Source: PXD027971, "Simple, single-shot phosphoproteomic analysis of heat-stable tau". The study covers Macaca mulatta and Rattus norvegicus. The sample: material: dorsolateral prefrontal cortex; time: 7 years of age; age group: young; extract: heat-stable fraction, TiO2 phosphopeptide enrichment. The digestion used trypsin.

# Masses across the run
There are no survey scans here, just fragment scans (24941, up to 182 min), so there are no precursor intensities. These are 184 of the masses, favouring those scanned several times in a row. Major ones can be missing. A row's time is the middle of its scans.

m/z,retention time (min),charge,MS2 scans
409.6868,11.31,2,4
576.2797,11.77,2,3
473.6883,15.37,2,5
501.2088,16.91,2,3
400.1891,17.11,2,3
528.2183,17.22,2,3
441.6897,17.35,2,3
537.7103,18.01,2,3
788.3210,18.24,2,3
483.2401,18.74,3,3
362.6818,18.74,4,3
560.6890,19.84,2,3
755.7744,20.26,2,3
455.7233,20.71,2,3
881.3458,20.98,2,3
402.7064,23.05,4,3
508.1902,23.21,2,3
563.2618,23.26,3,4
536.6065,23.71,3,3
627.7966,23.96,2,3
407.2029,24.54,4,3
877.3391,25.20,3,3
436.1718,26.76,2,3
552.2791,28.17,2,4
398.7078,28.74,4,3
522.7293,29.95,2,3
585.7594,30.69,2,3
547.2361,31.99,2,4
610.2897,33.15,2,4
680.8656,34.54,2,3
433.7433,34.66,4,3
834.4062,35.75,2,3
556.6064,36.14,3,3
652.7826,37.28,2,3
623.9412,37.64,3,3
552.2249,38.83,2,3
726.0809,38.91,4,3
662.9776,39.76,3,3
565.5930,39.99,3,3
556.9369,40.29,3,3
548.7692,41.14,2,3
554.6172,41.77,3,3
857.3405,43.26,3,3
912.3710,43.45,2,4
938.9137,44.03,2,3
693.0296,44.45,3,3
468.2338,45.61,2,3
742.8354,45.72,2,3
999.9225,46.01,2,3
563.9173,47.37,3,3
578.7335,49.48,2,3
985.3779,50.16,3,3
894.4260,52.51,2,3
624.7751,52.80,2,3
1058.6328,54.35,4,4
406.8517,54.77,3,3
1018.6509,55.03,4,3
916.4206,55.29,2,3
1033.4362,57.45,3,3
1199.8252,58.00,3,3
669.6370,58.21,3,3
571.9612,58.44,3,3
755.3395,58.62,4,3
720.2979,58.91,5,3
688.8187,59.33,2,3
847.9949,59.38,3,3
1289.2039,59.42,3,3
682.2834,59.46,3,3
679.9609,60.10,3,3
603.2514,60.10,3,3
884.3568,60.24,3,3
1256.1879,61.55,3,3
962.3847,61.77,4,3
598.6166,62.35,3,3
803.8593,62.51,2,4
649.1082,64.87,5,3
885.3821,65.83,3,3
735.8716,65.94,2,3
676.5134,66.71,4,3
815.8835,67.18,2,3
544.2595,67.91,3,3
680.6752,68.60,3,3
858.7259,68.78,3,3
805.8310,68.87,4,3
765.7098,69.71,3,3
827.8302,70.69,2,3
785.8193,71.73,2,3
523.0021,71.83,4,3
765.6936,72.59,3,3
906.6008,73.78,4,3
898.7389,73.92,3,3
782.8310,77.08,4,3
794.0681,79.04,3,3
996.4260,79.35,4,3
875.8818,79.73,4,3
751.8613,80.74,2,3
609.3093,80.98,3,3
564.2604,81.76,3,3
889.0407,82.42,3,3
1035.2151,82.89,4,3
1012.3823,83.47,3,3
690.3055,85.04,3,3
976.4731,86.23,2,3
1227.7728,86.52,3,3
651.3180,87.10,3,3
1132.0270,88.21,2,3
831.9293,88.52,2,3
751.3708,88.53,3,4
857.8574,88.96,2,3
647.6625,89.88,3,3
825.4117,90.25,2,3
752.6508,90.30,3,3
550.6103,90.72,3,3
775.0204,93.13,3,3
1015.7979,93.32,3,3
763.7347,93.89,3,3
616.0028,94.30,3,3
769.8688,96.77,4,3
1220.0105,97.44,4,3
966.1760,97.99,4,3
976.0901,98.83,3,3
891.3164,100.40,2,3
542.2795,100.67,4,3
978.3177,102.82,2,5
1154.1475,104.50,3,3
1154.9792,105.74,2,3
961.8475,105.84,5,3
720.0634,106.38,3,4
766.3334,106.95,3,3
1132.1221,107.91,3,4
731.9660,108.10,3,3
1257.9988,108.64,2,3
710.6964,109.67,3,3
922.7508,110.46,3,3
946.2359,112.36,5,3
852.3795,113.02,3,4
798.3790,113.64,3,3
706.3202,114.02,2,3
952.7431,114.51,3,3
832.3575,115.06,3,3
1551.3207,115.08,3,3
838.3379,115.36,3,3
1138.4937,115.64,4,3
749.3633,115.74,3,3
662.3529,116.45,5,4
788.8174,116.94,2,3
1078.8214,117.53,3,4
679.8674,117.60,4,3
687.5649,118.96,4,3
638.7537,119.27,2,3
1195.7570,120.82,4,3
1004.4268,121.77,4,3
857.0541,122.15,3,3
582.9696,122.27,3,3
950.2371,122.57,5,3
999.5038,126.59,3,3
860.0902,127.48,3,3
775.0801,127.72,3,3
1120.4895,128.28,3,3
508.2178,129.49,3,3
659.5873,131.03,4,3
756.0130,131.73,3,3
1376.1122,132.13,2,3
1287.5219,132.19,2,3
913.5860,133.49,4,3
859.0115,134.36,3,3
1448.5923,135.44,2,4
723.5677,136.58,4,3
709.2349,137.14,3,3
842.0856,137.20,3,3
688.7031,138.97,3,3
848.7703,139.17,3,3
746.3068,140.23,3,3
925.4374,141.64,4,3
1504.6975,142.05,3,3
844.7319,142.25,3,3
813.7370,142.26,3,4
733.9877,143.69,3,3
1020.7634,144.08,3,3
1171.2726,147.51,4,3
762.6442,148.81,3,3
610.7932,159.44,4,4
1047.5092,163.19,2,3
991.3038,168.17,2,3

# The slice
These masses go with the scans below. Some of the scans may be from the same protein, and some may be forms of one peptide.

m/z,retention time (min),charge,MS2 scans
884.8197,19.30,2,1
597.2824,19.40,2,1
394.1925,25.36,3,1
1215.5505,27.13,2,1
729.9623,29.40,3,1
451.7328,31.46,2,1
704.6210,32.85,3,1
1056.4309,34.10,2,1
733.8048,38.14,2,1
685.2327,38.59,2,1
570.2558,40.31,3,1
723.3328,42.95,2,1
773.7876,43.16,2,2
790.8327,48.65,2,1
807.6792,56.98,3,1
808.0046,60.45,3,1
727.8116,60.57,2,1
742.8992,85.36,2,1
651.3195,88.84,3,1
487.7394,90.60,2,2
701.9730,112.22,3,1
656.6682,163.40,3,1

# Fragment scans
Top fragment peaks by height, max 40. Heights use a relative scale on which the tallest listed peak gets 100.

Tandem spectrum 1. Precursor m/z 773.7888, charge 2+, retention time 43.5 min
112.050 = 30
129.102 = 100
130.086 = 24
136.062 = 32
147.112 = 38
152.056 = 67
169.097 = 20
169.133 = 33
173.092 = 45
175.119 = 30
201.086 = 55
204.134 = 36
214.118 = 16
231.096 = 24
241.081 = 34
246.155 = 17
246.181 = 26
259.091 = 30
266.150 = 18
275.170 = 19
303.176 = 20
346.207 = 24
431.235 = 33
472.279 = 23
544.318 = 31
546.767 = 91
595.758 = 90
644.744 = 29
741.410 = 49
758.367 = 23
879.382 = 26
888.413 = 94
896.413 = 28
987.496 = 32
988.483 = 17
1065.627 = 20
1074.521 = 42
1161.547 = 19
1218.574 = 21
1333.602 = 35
Peak annotations:
147.11  y(1)
204.13  y(2)
275.17  y(3)
346.21  y(4)
758.37  y(8)
644.74  y(12)++
259.09  b(2)
129.10  y(1)-H2O
130.09  y(1)-NH3
595.76  y(12)-H3PO4++
241.08  b(2)-H2O
231.10  a(2)
Possible identities:
1. EEPVS[Phospho]S[Phospho]GPEEAAGK, probability 90%
Source protein: Nucleolar protein 56 (NOP56, F6R553)

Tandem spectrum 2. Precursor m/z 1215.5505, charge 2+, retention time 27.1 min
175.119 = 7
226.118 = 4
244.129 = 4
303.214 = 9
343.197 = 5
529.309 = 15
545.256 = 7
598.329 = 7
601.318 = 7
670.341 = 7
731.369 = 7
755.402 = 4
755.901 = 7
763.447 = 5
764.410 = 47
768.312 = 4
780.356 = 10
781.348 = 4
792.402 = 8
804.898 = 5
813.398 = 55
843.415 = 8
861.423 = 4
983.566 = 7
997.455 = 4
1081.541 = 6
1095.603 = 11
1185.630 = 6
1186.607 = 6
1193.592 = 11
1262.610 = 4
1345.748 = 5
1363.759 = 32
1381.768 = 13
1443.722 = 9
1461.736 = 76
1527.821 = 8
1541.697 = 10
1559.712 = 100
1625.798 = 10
Peak annotations:
175.12  y(1)
303.21  y(2)
1461.74  y(11)
731.37  y(11)++
529.31  b(5)
1541.70  b(14)
598.33  b(6)-H2O
670.34  b(7)-NH3
1443.72  b(14)-H3PO4
Possible identities:
1. TTQVVSADS[Phospho]AIQM[Oxidation]LFYM[Oxidation]EKR, probability 40%
2. TTQVVSADSAIQM[Oxidation]LFY[Phospho]M[Oxidation]EKR, probability 30%
3. TTQVVS[Phospho]ADSAIQM[Oxidation]LFYM[Oxidation]EKR, probability 10%
Same sequence; the site is what is uncertain.
Source protein: Intraflagellar transport protein 140 homolog (IFT140, F6Q6W1)

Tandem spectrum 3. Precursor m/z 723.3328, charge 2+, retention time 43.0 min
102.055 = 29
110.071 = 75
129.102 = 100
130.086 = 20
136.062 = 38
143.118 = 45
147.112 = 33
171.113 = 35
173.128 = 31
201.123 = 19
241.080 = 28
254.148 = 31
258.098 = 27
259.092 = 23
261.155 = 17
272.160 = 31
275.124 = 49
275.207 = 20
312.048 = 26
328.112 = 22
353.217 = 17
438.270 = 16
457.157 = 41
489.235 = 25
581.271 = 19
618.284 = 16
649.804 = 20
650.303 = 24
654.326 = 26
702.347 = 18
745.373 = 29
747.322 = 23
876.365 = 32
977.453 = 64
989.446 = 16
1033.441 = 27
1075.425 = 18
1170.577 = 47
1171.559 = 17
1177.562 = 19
Peak annotations:
147.11  y(1)
275.21  y(2)
745.37  y(6)
1075.43  y(8)
171.11  b(2)
272.16  b(3)
129.10  y(1)-H2O
130.09  y(1)-NH3
977.45  y(8)-H3PO4
489.24  y(8)-H3PO4++
1177.56  y(10)-H3PO4
254.15  b(3)-H2O
353.22  b(4)-H2O
143.12  a(2)
102.06  imm(E)
Possible identities:
1. AVTVYS[Phospho]PEDEKK, probability 99%
Source protein: KIAA0513 (KIAA0513, F7HN29)

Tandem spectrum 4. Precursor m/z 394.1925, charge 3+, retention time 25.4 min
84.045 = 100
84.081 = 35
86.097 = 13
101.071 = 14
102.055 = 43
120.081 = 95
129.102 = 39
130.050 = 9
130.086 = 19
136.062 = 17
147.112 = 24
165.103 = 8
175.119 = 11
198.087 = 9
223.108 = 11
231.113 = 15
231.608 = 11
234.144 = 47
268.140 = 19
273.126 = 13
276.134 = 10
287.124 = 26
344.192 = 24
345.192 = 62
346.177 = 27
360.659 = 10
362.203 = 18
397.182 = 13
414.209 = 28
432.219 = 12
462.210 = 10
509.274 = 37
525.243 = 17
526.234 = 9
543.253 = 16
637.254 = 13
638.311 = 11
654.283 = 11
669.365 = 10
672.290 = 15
Peak annotations:
147.11  y(1)
234.14  y(2)
362.20  y(3)
509.27  y(4)
638.31  y(5)
543.25  b(4)
672.29  b(5)
129.10  y(1)-H2O
130.09  y(1)-NH3
344.19  y(3)-H2O
268.14  b(2)-H2O
397.18  b(3)-H2O
525.24  b(4)-H2O
526.23  b(4)-NH3
654.28  b(5)-H2O
102.06  a(1)
276.13  internal-FQ
414.21  internal-REQ
84.05  imm(E-H2O)
84.08  imm(K-NH3)
101.07  imm(Q)
120.08  imm(F)
Possible identities:
1. EREQEFQSK, probability 99%
Source protein: V-type proton ATPase subunit G 2 (ATP6V1G2, Q5TM18)

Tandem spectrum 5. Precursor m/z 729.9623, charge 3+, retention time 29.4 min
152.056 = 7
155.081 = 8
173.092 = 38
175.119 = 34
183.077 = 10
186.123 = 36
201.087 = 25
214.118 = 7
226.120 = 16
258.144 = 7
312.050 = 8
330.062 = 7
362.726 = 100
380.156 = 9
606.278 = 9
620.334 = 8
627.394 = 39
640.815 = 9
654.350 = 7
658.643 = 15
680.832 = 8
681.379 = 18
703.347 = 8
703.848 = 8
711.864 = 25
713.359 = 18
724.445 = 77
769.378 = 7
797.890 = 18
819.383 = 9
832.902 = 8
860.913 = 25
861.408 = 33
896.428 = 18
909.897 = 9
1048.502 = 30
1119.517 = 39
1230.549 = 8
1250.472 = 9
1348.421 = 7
Peak annotations:
175.12  y(1)
627.39  y(5)
724.45  y(6)
362.73  y(6)++
201.09  b(2)
654.35  y(12)-H3PO4++
711.86  y(13)-H3PO4++
769.38  y(14)-H3PO4++
909.90  y(17)-H3PO4++
183.08  b(2)-H2O
173.09  a(2)
Possible identities:
1. EAAGS[Phospho]GDDS[Phospho]GRDGEPPVQKR, probability 90%
Source protein: HIRA interacting protein 3 (HIRIP3, F6UD07)

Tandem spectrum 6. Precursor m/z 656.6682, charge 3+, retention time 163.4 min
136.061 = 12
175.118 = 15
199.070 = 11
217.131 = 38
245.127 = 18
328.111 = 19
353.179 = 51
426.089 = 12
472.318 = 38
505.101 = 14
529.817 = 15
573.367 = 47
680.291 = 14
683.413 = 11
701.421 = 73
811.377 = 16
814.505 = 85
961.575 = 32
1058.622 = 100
Peak annotations:
175.12  y(1)
472.32  y(4)
573.37  y(5)
701.42  y(6)
814.51  y(7)
961.58  y(8)
1058.62  y(9)
529.82  y(9)++
426.09  b(3)
683.41  y(6)-H2O
199.07  b(2)-H3PO4
328.11  b(3)-H3PO4
811.38  b(8)-H3PO4
217.13  internal-PF-CO
245.13  internal-PF
Possible identities:
1. S[Phospho]EEPSVSIPFLQTALLR picked at isotope +1, probability 85%
2. S[Phospho]EEPSVSLPFLQTALLR picked at isotope +1, probability 10%
The I/L forms fit the peaks equally well.
Source protein: Centrosomal protein of 170 kDa (CEP170, H9G2K0)

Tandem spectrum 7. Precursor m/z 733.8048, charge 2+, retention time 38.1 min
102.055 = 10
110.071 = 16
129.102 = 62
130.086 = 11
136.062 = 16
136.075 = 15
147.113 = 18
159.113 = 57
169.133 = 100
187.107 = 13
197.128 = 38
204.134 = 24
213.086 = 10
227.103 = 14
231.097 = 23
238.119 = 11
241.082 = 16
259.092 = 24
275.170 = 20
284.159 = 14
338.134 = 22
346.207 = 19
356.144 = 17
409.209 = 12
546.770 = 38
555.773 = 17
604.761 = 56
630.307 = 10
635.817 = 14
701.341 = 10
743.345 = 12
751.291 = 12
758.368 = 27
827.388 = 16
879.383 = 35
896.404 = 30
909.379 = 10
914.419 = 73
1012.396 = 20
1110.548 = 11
Against scan 1, the neutral mass is about 79.97 Da lighter. Recurring here: scan 1's b(2), y(1), y(2), y(3), y(4) and y(8). Moved by the same mass, divided by the ion's charge: that scan's y(12)++ to 604.76.
Peak annotations:
147.11  y(1)
204.13  y(2)
275.17  y(3)
346.21  y(4)
701.34  y(7)
758.37  y(8)
1012.40  y(10)
604.76  y(12)++
259.09  b(2)
356.14  b(3)
129.10  y(1)-H2O
130.09  y(1)-NH3
187.11  y(2)-NH3
827.39  y(9)-H3PO4
914.42  y(10)-H3PO4
1110.55  y(12)-H3PO4
555.77  y(12)-H3PO4++
241.08  b(2)-H2O
338.13  b(3)-H2O
102.06  a(1)
231.10  a(2)
169.13  internal-PV-CO
197.13  internal-PV
227.10  internal-EP
284.16  internal-PVS
Possible identities:
1. EEPVSS[Phospho]GPEEAAGK, probability 90%
2. EEPVS[Phospho]SGPEEAAGK, probability 5%
Same sequence; the site is what is uncertain.
Source protein: Nucleolar protein 56 (NOP56, F6R553)

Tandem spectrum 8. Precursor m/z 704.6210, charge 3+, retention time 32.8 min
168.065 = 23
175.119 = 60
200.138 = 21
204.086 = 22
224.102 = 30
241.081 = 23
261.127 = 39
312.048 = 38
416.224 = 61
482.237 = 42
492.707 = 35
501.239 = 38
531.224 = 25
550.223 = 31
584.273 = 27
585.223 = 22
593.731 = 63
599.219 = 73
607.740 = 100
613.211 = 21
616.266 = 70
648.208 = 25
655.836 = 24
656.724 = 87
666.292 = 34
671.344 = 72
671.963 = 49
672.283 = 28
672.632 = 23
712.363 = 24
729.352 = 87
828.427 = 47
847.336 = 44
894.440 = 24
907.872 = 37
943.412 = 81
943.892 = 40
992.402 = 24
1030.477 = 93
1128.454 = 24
Peak annotations:
175.12  y(1)
599.22  y(4)
1128.45  y(9)
992.40  y(17)++
200.14  b(2)
847.34  b(8)
492.71  b(9)++
593.73  b(11)++
501.24  y(4)-H3PO4
616.27  y(5)-H3PO4
729.35  y(6)-H3PO4
828.43  y(7)-H3PO4
1030.48  y(9)-H3PO4
584.27  y(10)-H3PO4++
907.87  y(16)-H3PO4++
943.41  y(17)-H3PO4++
585.22  b(11)-NH3++
671.96  p-H3PO4+++
Possible identities:
1. KASDDSNEHSDVIDS[Phospho]QER, probability 99%
Source protein: Osteopontin isoform a (SPP1, F7F5M6)

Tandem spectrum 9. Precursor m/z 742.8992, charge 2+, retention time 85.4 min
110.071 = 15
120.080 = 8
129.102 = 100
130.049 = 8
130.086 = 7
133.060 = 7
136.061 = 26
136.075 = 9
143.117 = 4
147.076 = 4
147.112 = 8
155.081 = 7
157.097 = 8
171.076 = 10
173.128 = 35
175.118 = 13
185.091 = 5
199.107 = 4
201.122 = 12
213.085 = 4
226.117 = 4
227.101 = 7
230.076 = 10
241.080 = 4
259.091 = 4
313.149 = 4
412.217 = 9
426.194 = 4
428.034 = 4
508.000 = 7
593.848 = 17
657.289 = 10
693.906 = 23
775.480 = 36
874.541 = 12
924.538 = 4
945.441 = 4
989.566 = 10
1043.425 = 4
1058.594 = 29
Peak annotations:
175.12  y(1)
775.48  y(6)
874.54  y(7)
989.57  y(8)
201.12  b(2)
1058.59  y(9)-H3PO4
593.85  y(10)-H3PO4++
173.13  a(2)
693.91  p-H3PO4++
136.08  imm(Y)
Possible identities:
1. SIKS[Phospho]DVPVYLKR, probability 99%
Source protein: Centrosomal protein of 170 kDa (CEP170, H9G2K0)

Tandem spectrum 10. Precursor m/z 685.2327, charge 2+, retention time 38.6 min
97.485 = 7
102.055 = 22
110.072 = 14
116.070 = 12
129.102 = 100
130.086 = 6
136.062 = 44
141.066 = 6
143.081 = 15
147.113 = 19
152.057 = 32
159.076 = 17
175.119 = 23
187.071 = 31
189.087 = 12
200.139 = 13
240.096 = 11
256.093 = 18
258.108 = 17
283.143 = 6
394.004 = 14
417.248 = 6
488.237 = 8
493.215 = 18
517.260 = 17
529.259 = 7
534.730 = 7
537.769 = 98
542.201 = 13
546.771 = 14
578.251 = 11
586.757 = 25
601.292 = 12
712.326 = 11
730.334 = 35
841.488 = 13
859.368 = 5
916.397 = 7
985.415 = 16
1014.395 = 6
Peak annotations:
175.12  y(1)
417.25  y(3)
1014.40  y(8)
189.09  b(2)
601.29  y(5)-H3PO4
730.33  y(6)-H3PO4
859.37  y(7)-H3PO4
916.40  y(8)-H3PO4
542.20  y(9)-H3PO4++
258.11  b(3)-H3PO4
102.06  imm(E)
Possible identities:
1. STS[Phospho]GEES[Phospho]DLER, probability 95%
Source protein: HIRA interacting protein 3 (HIRIP3, F6UD07)

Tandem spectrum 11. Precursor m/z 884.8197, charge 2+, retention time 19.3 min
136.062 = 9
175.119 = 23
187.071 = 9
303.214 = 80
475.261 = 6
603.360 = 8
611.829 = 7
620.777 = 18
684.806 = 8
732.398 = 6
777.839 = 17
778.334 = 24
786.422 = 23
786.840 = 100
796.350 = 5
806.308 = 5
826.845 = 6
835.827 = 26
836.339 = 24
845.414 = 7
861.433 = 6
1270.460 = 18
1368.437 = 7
Peak annotations:
175.12  y(1)
303.21  y(2)
475.26  y(4)
603.36  y(5)
732.40  y(6)
861.43  y(7)
187.07  b(2)
1368.44  b(12)-H3PO4
835.83  p-H3PO4++
Possible identities:
1. GEES[Phospho]S[Phospho]EEEEKGDKR, probability 99%
Source protein: HIRA interacting protein 3 (HIRIP3, F6UD07)

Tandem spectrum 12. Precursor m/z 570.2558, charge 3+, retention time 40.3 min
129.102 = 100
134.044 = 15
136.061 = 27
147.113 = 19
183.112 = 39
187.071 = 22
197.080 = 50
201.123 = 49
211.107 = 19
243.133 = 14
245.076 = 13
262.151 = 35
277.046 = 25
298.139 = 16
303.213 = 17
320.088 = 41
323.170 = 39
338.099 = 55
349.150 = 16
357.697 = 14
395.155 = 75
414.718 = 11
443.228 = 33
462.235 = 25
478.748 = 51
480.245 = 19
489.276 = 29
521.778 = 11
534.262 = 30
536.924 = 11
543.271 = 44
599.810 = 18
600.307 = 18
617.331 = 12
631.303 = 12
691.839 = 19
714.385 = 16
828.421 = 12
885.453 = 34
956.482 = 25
Peak annotations:
147.11  y(1)
303.21  y(2)
489.28  y(4)
617.33  y(5)
714.39  y(6)
357.70  y(6)++
828.42  y(8)
414.72  y(8)++
885.45  y(9)
443.23  y(9)++
956.48  y(10)
478.75  y(10)++
543.27  y(11)++
599.81  y(12)++
129.10  y(1)-H2O
600.31  y(5)-NH3
534.26  y(11)-H2O++
691.84  y(14)-H3PO4++
211.11  b(2)-H2O
298.14  b(3)-H3PO4
201.12  a(2)
187.07  internal-GE
243.13  internal-IE
Possible identities:
1. EVS[Phospho]DIEAGGGPQGERK, probability 99%
Source protein: HIRA interacting protein 3 (HIRIP3, F6UD07)

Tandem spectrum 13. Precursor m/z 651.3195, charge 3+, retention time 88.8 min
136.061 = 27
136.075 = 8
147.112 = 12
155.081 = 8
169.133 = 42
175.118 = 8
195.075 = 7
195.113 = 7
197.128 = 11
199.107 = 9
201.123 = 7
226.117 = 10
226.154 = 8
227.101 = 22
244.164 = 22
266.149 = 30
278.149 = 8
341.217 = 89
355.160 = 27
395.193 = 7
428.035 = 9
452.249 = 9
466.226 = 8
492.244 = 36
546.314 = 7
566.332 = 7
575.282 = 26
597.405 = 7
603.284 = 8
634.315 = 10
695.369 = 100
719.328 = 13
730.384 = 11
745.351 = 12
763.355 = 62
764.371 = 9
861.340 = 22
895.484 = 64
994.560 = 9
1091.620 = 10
Peak annotations:
147.11  y(1)
244.16  y(2)
341.22  y(3)
695.37  y(6)
895.48  y(8)
994.56  y(9)
1091.62  y(10)
546.31  y(10)++
861.34  b(8)
226.15  y(2)-H2O
452.25  y(4)-H2O
466.23  b(5)-H3PO4
634.32  b(7)-H3PO4
763.36  b(8)-H3PO4
169.13  internal-PV-CO
195.11  internal-PP
197.13  internal-PV
199.11  internal-TP
201.12  internal-SL
226.12  internal-PQ
227.10  internal-EP
266.15  internal-PPA
355.16  internal-PQE
395.19  internal-PPAE
492.24  internal-PPPAE
Possible identities:
1. S[Phospho]TTPPPAEPVSLPQEPPK, probability 45%
2. STT[Phospho]PPPAEPVSLPQEPPK, probability 40%
3. ST[Phospho]TPPPAEPVSLPQEPPK, probability 10%
Same sequence; the site is what is uncertain.
Source protein: Ras GTPase-activating protein-binding protein 2 (G3BP2, G7MT20)

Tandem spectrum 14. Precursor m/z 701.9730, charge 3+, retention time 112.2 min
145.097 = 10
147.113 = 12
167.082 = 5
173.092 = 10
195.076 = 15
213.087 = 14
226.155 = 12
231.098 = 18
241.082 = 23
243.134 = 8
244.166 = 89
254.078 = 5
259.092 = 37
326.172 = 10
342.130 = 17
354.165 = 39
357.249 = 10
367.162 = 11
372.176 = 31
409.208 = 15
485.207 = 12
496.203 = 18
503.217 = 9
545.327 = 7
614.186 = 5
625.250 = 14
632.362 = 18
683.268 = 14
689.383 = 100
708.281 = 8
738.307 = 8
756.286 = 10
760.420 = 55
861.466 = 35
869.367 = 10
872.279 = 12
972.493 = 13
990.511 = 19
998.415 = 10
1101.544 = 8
Peak annotations:
147.11  y(1)
244.17  y(2)
357.25  y(3)
545.33  y(5)
632.36  y(6)
689.38  y(7)
760.42  y(8)
861.47  y(9)
990.51  y(10)
259.09  b(2)
372.18  b(3)
503.22  b(4)
872.28  b(7)
226.16  y(2)-H2O
972.49  y(10)-H2O
1101.54  y(11)-H2O
241.08  b(2)-H2O
354.17  b(3)-H2O
485.21  b(4)-H2O
231.10  a(2)
145.10  internal-TA-CO
173.09  internal-TA
243.13  internal-EL
Possible identities:
1. EELMSS[Phospho]DLEETAGSTSLPK, probability 75%
2. EELMS[Phospho]SDLEETAGSTSLPK, probability 25%
Same sequence; the site is what is uncertain.
Source protein: Nucleolar protein 56 (NOP56, F6R553)

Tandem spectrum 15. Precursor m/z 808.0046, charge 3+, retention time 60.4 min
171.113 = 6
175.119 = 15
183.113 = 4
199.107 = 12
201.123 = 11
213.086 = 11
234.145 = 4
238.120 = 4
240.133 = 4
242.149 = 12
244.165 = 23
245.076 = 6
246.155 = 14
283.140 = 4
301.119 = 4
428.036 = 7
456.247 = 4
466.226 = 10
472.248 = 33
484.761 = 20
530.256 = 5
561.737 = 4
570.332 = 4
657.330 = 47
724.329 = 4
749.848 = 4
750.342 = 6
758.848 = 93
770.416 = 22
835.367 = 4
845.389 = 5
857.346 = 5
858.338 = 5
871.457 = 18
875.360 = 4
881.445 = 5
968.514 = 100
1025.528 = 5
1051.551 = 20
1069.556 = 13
Peak annotations:
175.12  y(1)
246.16  y(2)
472.25  y(4)
657.33  y(6)
770.42  y(7)
871.46  y(8)
968.51  y(9)
484.76  y(9)++
1069.56  y(10)
1051.55  y(10)-H2O
171.11  internal-LG
199.11  internal-TP
283.14  internal-PGQ
Possible identities:
1. SS[Phospho]PVNNHSS[Phospho]PGQTPTLGQPEAR picked at isotope +1, probability 40%
2. S[Phospho]SPVNNHSS[Phospho]PGQTPTLGQPEAR picked at isotope +1, probability 10%
3. SS[Phospho]PVNNHS[Phospho]SPGQTPTLGQPEAR picked at isotope +1, probability 10%
4. SSPVNNHS[Phospho]S[Phospho]PGQTPTLGQPEAR picked at isotope +1, probability 5%
Same sequence; the site is what is uncertain.
Source protein: Centrosomal protein of 170 kDa (CEP170, H9G2K0), if the peptide is right

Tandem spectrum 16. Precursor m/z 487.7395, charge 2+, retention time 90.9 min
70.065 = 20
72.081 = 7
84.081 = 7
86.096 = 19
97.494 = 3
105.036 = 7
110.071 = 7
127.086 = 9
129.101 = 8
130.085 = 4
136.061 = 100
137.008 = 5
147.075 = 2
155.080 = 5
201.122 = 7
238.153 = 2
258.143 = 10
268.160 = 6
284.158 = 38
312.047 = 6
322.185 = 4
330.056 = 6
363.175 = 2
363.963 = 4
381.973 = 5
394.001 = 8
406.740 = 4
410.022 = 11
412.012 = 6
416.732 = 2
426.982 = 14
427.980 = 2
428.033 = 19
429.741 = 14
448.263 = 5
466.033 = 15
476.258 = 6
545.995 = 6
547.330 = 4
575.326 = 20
Peak annotations:
155.08  b(2)
363.18  b(4)
476.26  b(5)
575.33  b(6)
201.12  y(2)-H3PO4
127.09  a(2)
448.26  a(5)
322.19  internal-AHL
70.07  imm(P)
72.08  imm(V)
86.10  imm(L/I)
110.07  imm(H)
Possible identities:
1. GPAHLVTS[Phospho]L, probability 85%
2. GPAHLVT[Phospho]SL, probability 10%
Same sequence; the site is what is uncertain.
Source protein: Adhesion G protein-coupled receptor L3 (Adgrl3, Q9Z173, Rattus norvegicus)

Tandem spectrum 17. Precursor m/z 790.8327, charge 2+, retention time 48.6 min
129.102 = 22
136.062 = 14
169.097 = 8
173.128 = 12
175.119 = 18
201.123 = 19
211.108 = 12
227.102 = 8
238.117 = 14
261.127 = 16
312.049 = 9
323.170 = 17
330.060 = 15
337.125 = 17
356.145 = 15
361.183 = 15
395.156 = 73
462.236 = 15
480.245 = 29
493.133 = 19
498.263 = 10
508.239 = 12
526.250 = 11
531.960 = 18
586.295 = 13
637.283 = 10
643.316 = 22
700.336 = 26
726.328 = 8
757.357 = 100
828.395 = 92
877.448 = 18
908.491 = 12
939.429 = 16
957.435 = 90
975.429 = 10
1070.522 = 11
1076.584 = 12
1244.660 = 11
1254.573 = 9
Compared with scan 12, this peptide measures about 128.09 Da lighter. Moved by the same mass: scan 12's y(2) to 175.12 (y(1) here), y(4) to 361.18 (y(3) here), y(6) to 586.30 (y(5) here), y(8) to 700.34 (y(7) here), y(9) to 757.36 (y(8) here).
Peak annotations:
175.12  y(1)
361.18  y(3)
586.30  y(5)
643.32  y(6)
700.34  y(7)
757.36  y(8)
828.40  y(9)
957.44  y(10)
1070.52  y(11)
939.43  y(10)-H2O
1254.57  y(13)-H3PO4
211.11  b(2)-H2O
493.13  b(4)-H2O
526.25  b(5)-H3PO4
726.33  b(7)-H3PO4
201.12  a(2)
Possible identities:
1. EVS[Phospho]DIEAGGGPQGER, probability 99%
Source protein: HIRA interacting protein 3 (HIRIP3, F6UD07)

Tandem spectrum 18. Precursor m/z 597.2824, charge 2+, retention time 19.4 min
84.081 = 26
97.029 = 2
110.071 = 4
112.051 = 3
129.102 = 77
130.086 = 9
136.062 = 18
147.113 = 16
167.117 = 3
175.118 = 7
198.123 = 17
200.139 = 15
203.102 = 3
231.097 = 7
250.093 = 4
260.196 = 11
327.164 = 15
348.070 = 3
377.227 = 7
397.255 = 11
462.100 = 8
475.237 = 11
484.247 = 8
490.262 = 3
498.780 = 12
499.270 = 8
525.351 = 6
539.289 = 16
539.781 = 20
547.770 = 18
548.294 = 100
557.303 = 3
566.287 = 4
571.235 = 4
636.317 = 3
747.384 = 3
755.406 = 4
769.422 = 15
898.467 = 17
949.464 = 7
Peak annotations:
147.11  y(1)
260.20  y(2)
397.26  y(3)
525.35  y(4)
769.42  y(6)
898.47  y(7)
129.10  y(1)-H2O
130.09  y(1)-NH3
198.12  b(2)-H3PO4
327.16  b(3)-H3PO4
571.24  b(5)-H3PO4
949.46  b(8)-H3PO4
475.24  b(8)-H3PO4++
548.29  p-H3PO4++
84.08  imm(K-NH3)
110.07  imm(H)
Possible identities:
1. S[Phospho]KEEDKHLK, probability 99%
Source protein: Osteopontin isoform a (SPP1, F7F5M6)

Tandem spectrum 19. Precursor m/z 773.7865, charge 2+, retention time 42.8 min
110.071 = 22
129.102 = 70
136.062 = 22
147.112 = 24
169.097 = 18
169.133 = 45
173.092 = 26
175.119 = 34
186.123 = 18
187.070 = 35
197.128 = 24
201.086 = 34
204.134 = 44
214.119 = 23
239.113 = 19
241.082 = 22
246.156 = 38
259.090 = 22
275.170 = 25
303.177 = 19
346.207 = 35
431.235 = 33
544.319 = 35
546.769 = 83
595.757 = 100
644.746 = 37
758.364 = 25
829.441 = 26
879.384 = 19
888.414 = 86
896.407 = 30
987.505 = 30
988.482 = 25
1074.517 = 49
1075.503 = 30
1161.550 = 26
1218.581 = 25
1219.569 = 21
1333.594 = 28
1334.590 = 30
Same precursor as scan 1. Recurring here: that scan's b(2), y(1), y(2), y(3), y(4), y(8) and y(12)++.
Peak annotations:
147.11  y(1)
204.13  y(2)
275.17  y(3)
346.21  y(4)
758.36  y(8)
644.75  y(12)++
259.09  b(2)
129.10  y(1)-H2O
186.12  y(2)-H2O
595.76  y(12)-H3PO4++
241.08  b(2)-H2O
Possible identities:
1. EEPVS[Phospho]S[Phospho]GPEEAAGK, probability 90%
Source protein: Nucleolar protein 56 (NOP56, F6R553)

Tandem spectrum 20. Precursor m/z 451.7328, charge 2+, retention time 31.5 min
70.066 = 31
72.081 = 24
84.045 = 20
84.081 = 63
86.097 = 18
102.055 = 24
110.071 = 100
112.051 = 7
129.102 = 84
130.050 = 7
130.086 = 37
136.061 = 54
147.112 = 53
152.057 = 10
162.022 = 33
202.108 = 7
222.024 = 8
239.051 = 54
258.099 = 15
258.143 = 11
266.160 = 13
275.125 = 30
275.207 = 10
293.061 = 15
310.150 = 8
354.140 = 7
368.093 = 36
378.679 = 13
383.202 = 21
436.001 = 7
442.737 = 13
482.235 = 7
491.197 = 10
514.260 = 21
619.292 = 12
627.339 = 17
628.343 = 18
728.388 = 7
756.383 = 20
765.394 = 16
Peak annotations:
147.11  y(1)
275.21  y(2)
628.34  y(5)
765.39  y(6)
383.20  y(6)++
275.13  b(2)
491.20  b(4)
378.68  b(6)++
129.10  y(1)-H2O
130.09  y(1)-NH3
354.14  internal-HSE
482.24  internal-SEHK
84.05  imm(E-H2O)
84.08  imm(K-NH3)
102.06  imm(E)
110.07  imm(H)
Possible identities:
1. HHSEHKK, probability 95%
Source protein: Centrosomal protein of 170 kDa (CEP170, H9G2K0)

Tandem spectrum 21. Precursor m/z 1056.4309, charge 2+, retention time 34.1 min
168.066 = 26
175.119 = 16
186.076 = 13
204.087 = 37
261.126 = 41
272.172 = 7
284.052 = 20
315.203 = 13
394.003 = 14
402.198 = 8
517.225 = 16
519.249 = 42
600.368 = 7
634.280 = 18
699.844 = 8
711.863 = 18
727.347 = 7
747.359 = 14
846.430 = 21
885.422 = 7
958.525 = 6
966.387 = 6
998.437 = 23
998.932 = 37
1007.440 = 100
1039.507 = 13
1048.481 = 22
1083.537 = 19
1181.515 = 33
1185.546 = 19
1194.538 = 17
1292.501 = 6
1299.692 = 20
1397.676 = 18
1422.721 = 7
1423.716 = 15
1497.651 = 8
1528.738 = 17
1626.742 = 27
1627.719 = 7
Peak annotations:
175.12  y(1)
519.25  y(4)
634.28  y(5)
747.36  y(6)
846.43  y(7)
1048.48  y(9)
1185.55  y(10)
402.20  b(4)
517.23  b(5)
1497.65  y(13)-H3PO4
966.39  b(9)-H3PO4
1007.44  p-H3PO4++
Possible identities:
1. KASDDS[Phospho]NEHSDVIDSQER, probability 99%
Source protein: Osteopontin isoform a (SPP1, F7F5M6)

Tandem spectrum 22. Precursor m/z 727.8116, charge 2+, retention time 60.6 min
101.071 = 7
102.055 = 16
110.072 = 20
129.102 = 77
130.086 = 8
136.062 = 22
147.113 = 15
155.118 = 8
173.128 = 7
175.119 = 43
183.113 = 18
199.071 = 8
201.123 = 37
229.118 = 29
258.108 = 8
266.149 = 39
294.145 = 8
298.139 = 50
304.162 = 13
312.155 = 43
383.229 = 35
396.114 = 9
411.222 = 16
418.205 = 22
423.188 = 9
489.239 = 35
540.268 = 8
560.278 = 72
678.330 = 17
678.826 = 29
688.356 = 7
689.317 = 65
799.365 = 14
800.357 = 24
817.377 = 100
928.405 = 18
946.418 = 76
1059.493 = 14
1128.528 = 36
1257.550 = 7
Peak annotations:
175.12  y(1)
304.16  y(2)
418.21  y(3)
489.24  y(4)
560.28  y(5)
689.32  y(6)
817.38  y(7)
946.42  y(8)
1059.49  y(9)
229.12  b(2)
396.11  b(3)
799.37  y(7)-H2O
800.36  y(7)-NH3
928.41  y(8)-H2O
1128.53  y(10)-H3PO4
1257.55  y(11)-H3PO4
298.14  b(3)-H3PO4
411.22  b(4)-H3PO4
540.27  b(5)-H3PO4
201.12  a(2)
678.83  p-H3PO4++
258.11  internal-EQ
101.07  imm(Q)
102.06  imm(E)
Possible identities:
1. VES[Phospho]LEQEAANER, probability 99%
Source protein: Amyloid-beta A4 protein (EGK_13348, A0A8J8XRV9)

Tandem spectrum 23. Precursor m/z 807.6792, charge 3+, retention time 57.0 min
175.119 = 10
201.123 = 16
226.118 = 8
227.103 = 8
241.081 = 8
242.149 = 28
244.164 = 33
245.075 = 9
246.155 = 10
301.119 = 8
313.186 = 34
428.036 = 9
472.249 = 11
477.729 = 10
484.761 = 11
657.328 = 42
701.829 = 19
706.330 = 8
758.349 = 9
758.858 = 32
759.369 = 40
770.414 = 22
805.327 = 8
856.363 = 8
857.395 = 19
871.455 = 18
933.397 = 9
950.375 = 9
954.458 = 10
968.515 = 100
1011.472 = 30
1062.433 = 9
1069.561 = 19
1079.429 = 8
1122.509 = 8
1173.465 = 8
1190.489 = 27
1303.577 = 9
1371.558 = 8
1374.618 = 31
Peak annotations:
175.12  y(1)
246.16  y(2)
472.25  y(4)
657.33  y(6)
770.41  y(7)
871.46  y(8)
968.52  y(9)
484.76  y(9)++
1069.56  y(10)
1079.43  b(20)-H2O++
Possible identities:
1. SS[Phospho]PVNNHSS[Phospho]PGQTPTLGQPEAR, probability 50%
2. S[Phospho]SPVNNHSS[Phospho]PGQTPTLGQPEAR, probability 15%
3. SS[Phospho]PVNNHS[Phospho]SPGQTPTLGQPEAR, probability 10%
4. SSPVNNHS[Phospho]S[Phospho]PGQTPTLGQPEAR, probability 10%
Same sequence; the site is what is uncertain.
Source protein: Centrosomal protein of 170 kDa (CEP170, H9G2K0), if the peptide is right

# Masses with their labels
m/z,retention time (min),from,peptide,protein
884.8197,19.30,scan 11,GEES[Phospho]S[Phospho]EEEEKGDKR,HIRIP3
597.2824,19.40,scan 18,S[Phospho]KEEDKHLK,SPP1
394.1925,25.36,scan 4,EREQEFQSK,ATP6V1G2
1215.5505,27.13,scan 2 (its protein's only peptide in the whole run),TTQVVSADS[Phospho]AIQM[Oxidation]LFYM[Oxidation]EKR (site uncertain),IFT140 (rests on one peptide)
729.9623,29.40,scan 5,EAAGS[Phospho]GDDS[Phospho]GRDGEPPVQKR,HIRIP3
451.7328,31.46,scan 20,HHSEHKK,CEP170
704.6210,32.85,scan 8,KASDDSNEHSDVIDS[Phospho]QER,SPP1
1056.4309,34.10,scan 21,KASDDS[Phospho]NEHSDVIDSQER,SPP1
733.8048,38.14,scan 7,EEPVSS[Phospho]GPEEAAGK (site uncertain),NOP56
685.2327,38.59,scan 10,STS[Phospho]GEES[Phospho]DLER,HIRIP3
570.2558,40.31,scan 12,EVS[Phospho]DIEAGGGPQGERK,HIRIP3
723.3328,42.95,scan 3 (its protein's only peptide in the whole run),AVTVYS[Phospho]PEDEKK,KIAA0513 (F7HN29) (rests on one peptide)
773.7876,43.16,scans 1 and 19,EEPVS[Phospho]S[Phospho]GPEEAAGK,NOP56
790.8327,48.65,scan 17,EVS[Phospho]DIEAGGGPQGER,HIRIP3
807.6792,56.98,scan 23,SS[Phospho]PVNNHSS[Phospho]PGQTPTLGQPEAR (only a guess),"CEP170, if the peptide is right"
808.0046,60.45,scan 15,SS[Phospho]PVNNHSS[Phospho]PGQTPTLGQPEAR picked at isotope +1 (only a guess),"CEP170, if the peptide is right"
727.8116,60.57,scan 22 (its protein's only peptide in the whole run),VES[Phospho]LEQEAANER,Amyloid-beta A4 protein (A0A8J8XRV9) (rests on one peptide)
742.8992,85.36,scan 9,SIKS[Phospho]DVPVYLKR,CEP170
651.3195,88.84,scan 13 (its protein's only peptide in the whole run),S[Phospho]TTPPPAEPVSLPQEPPK (site uncertain),G3BP2 (rests on one peptide)
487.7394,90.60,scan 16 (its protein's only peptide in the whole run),GPAHLVTS[Phospho]L (site uncertain),Adgrl3 (rests on one peptide)
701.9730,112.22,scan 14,EELMSS[Phospho]DLEETAGSTSLPK (site uncertain),NOP56
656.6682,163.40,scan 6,S[Phospho]EEPSVSIPFLQTALLR picked at isotope +1,CEP170

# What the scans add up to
- Scans 1, 7, 14 and 19: 2 peptides of Nucleolar protein 56 (NOP56, F6R553). These scans cover residues 515-533 and 565-578 of its 594 residues.
- Scans 5, 10, 11, 12 and 17: 5 peptides of HIRA interacting protein 3 (HIRIP3, F6UD07). These scans cover residues 405-418, 541-560 and 601-627 of its 800 residues.
- Scans 6, 9 and 20: 3 peptides of Centrosomal protein of 170 kDa (CEP170, H9G2K0). These scans cover residues 356-367, 403-409 and 446-462 of its 1594 residues. Scans 15 and 23 may belong here too.
- Scans 8, 18 and 21: 2 peptides of Osteopontin isoform a (SPP1, F7F5M6). These scans cover residues 249-266 and 291-299 of its 314 residues.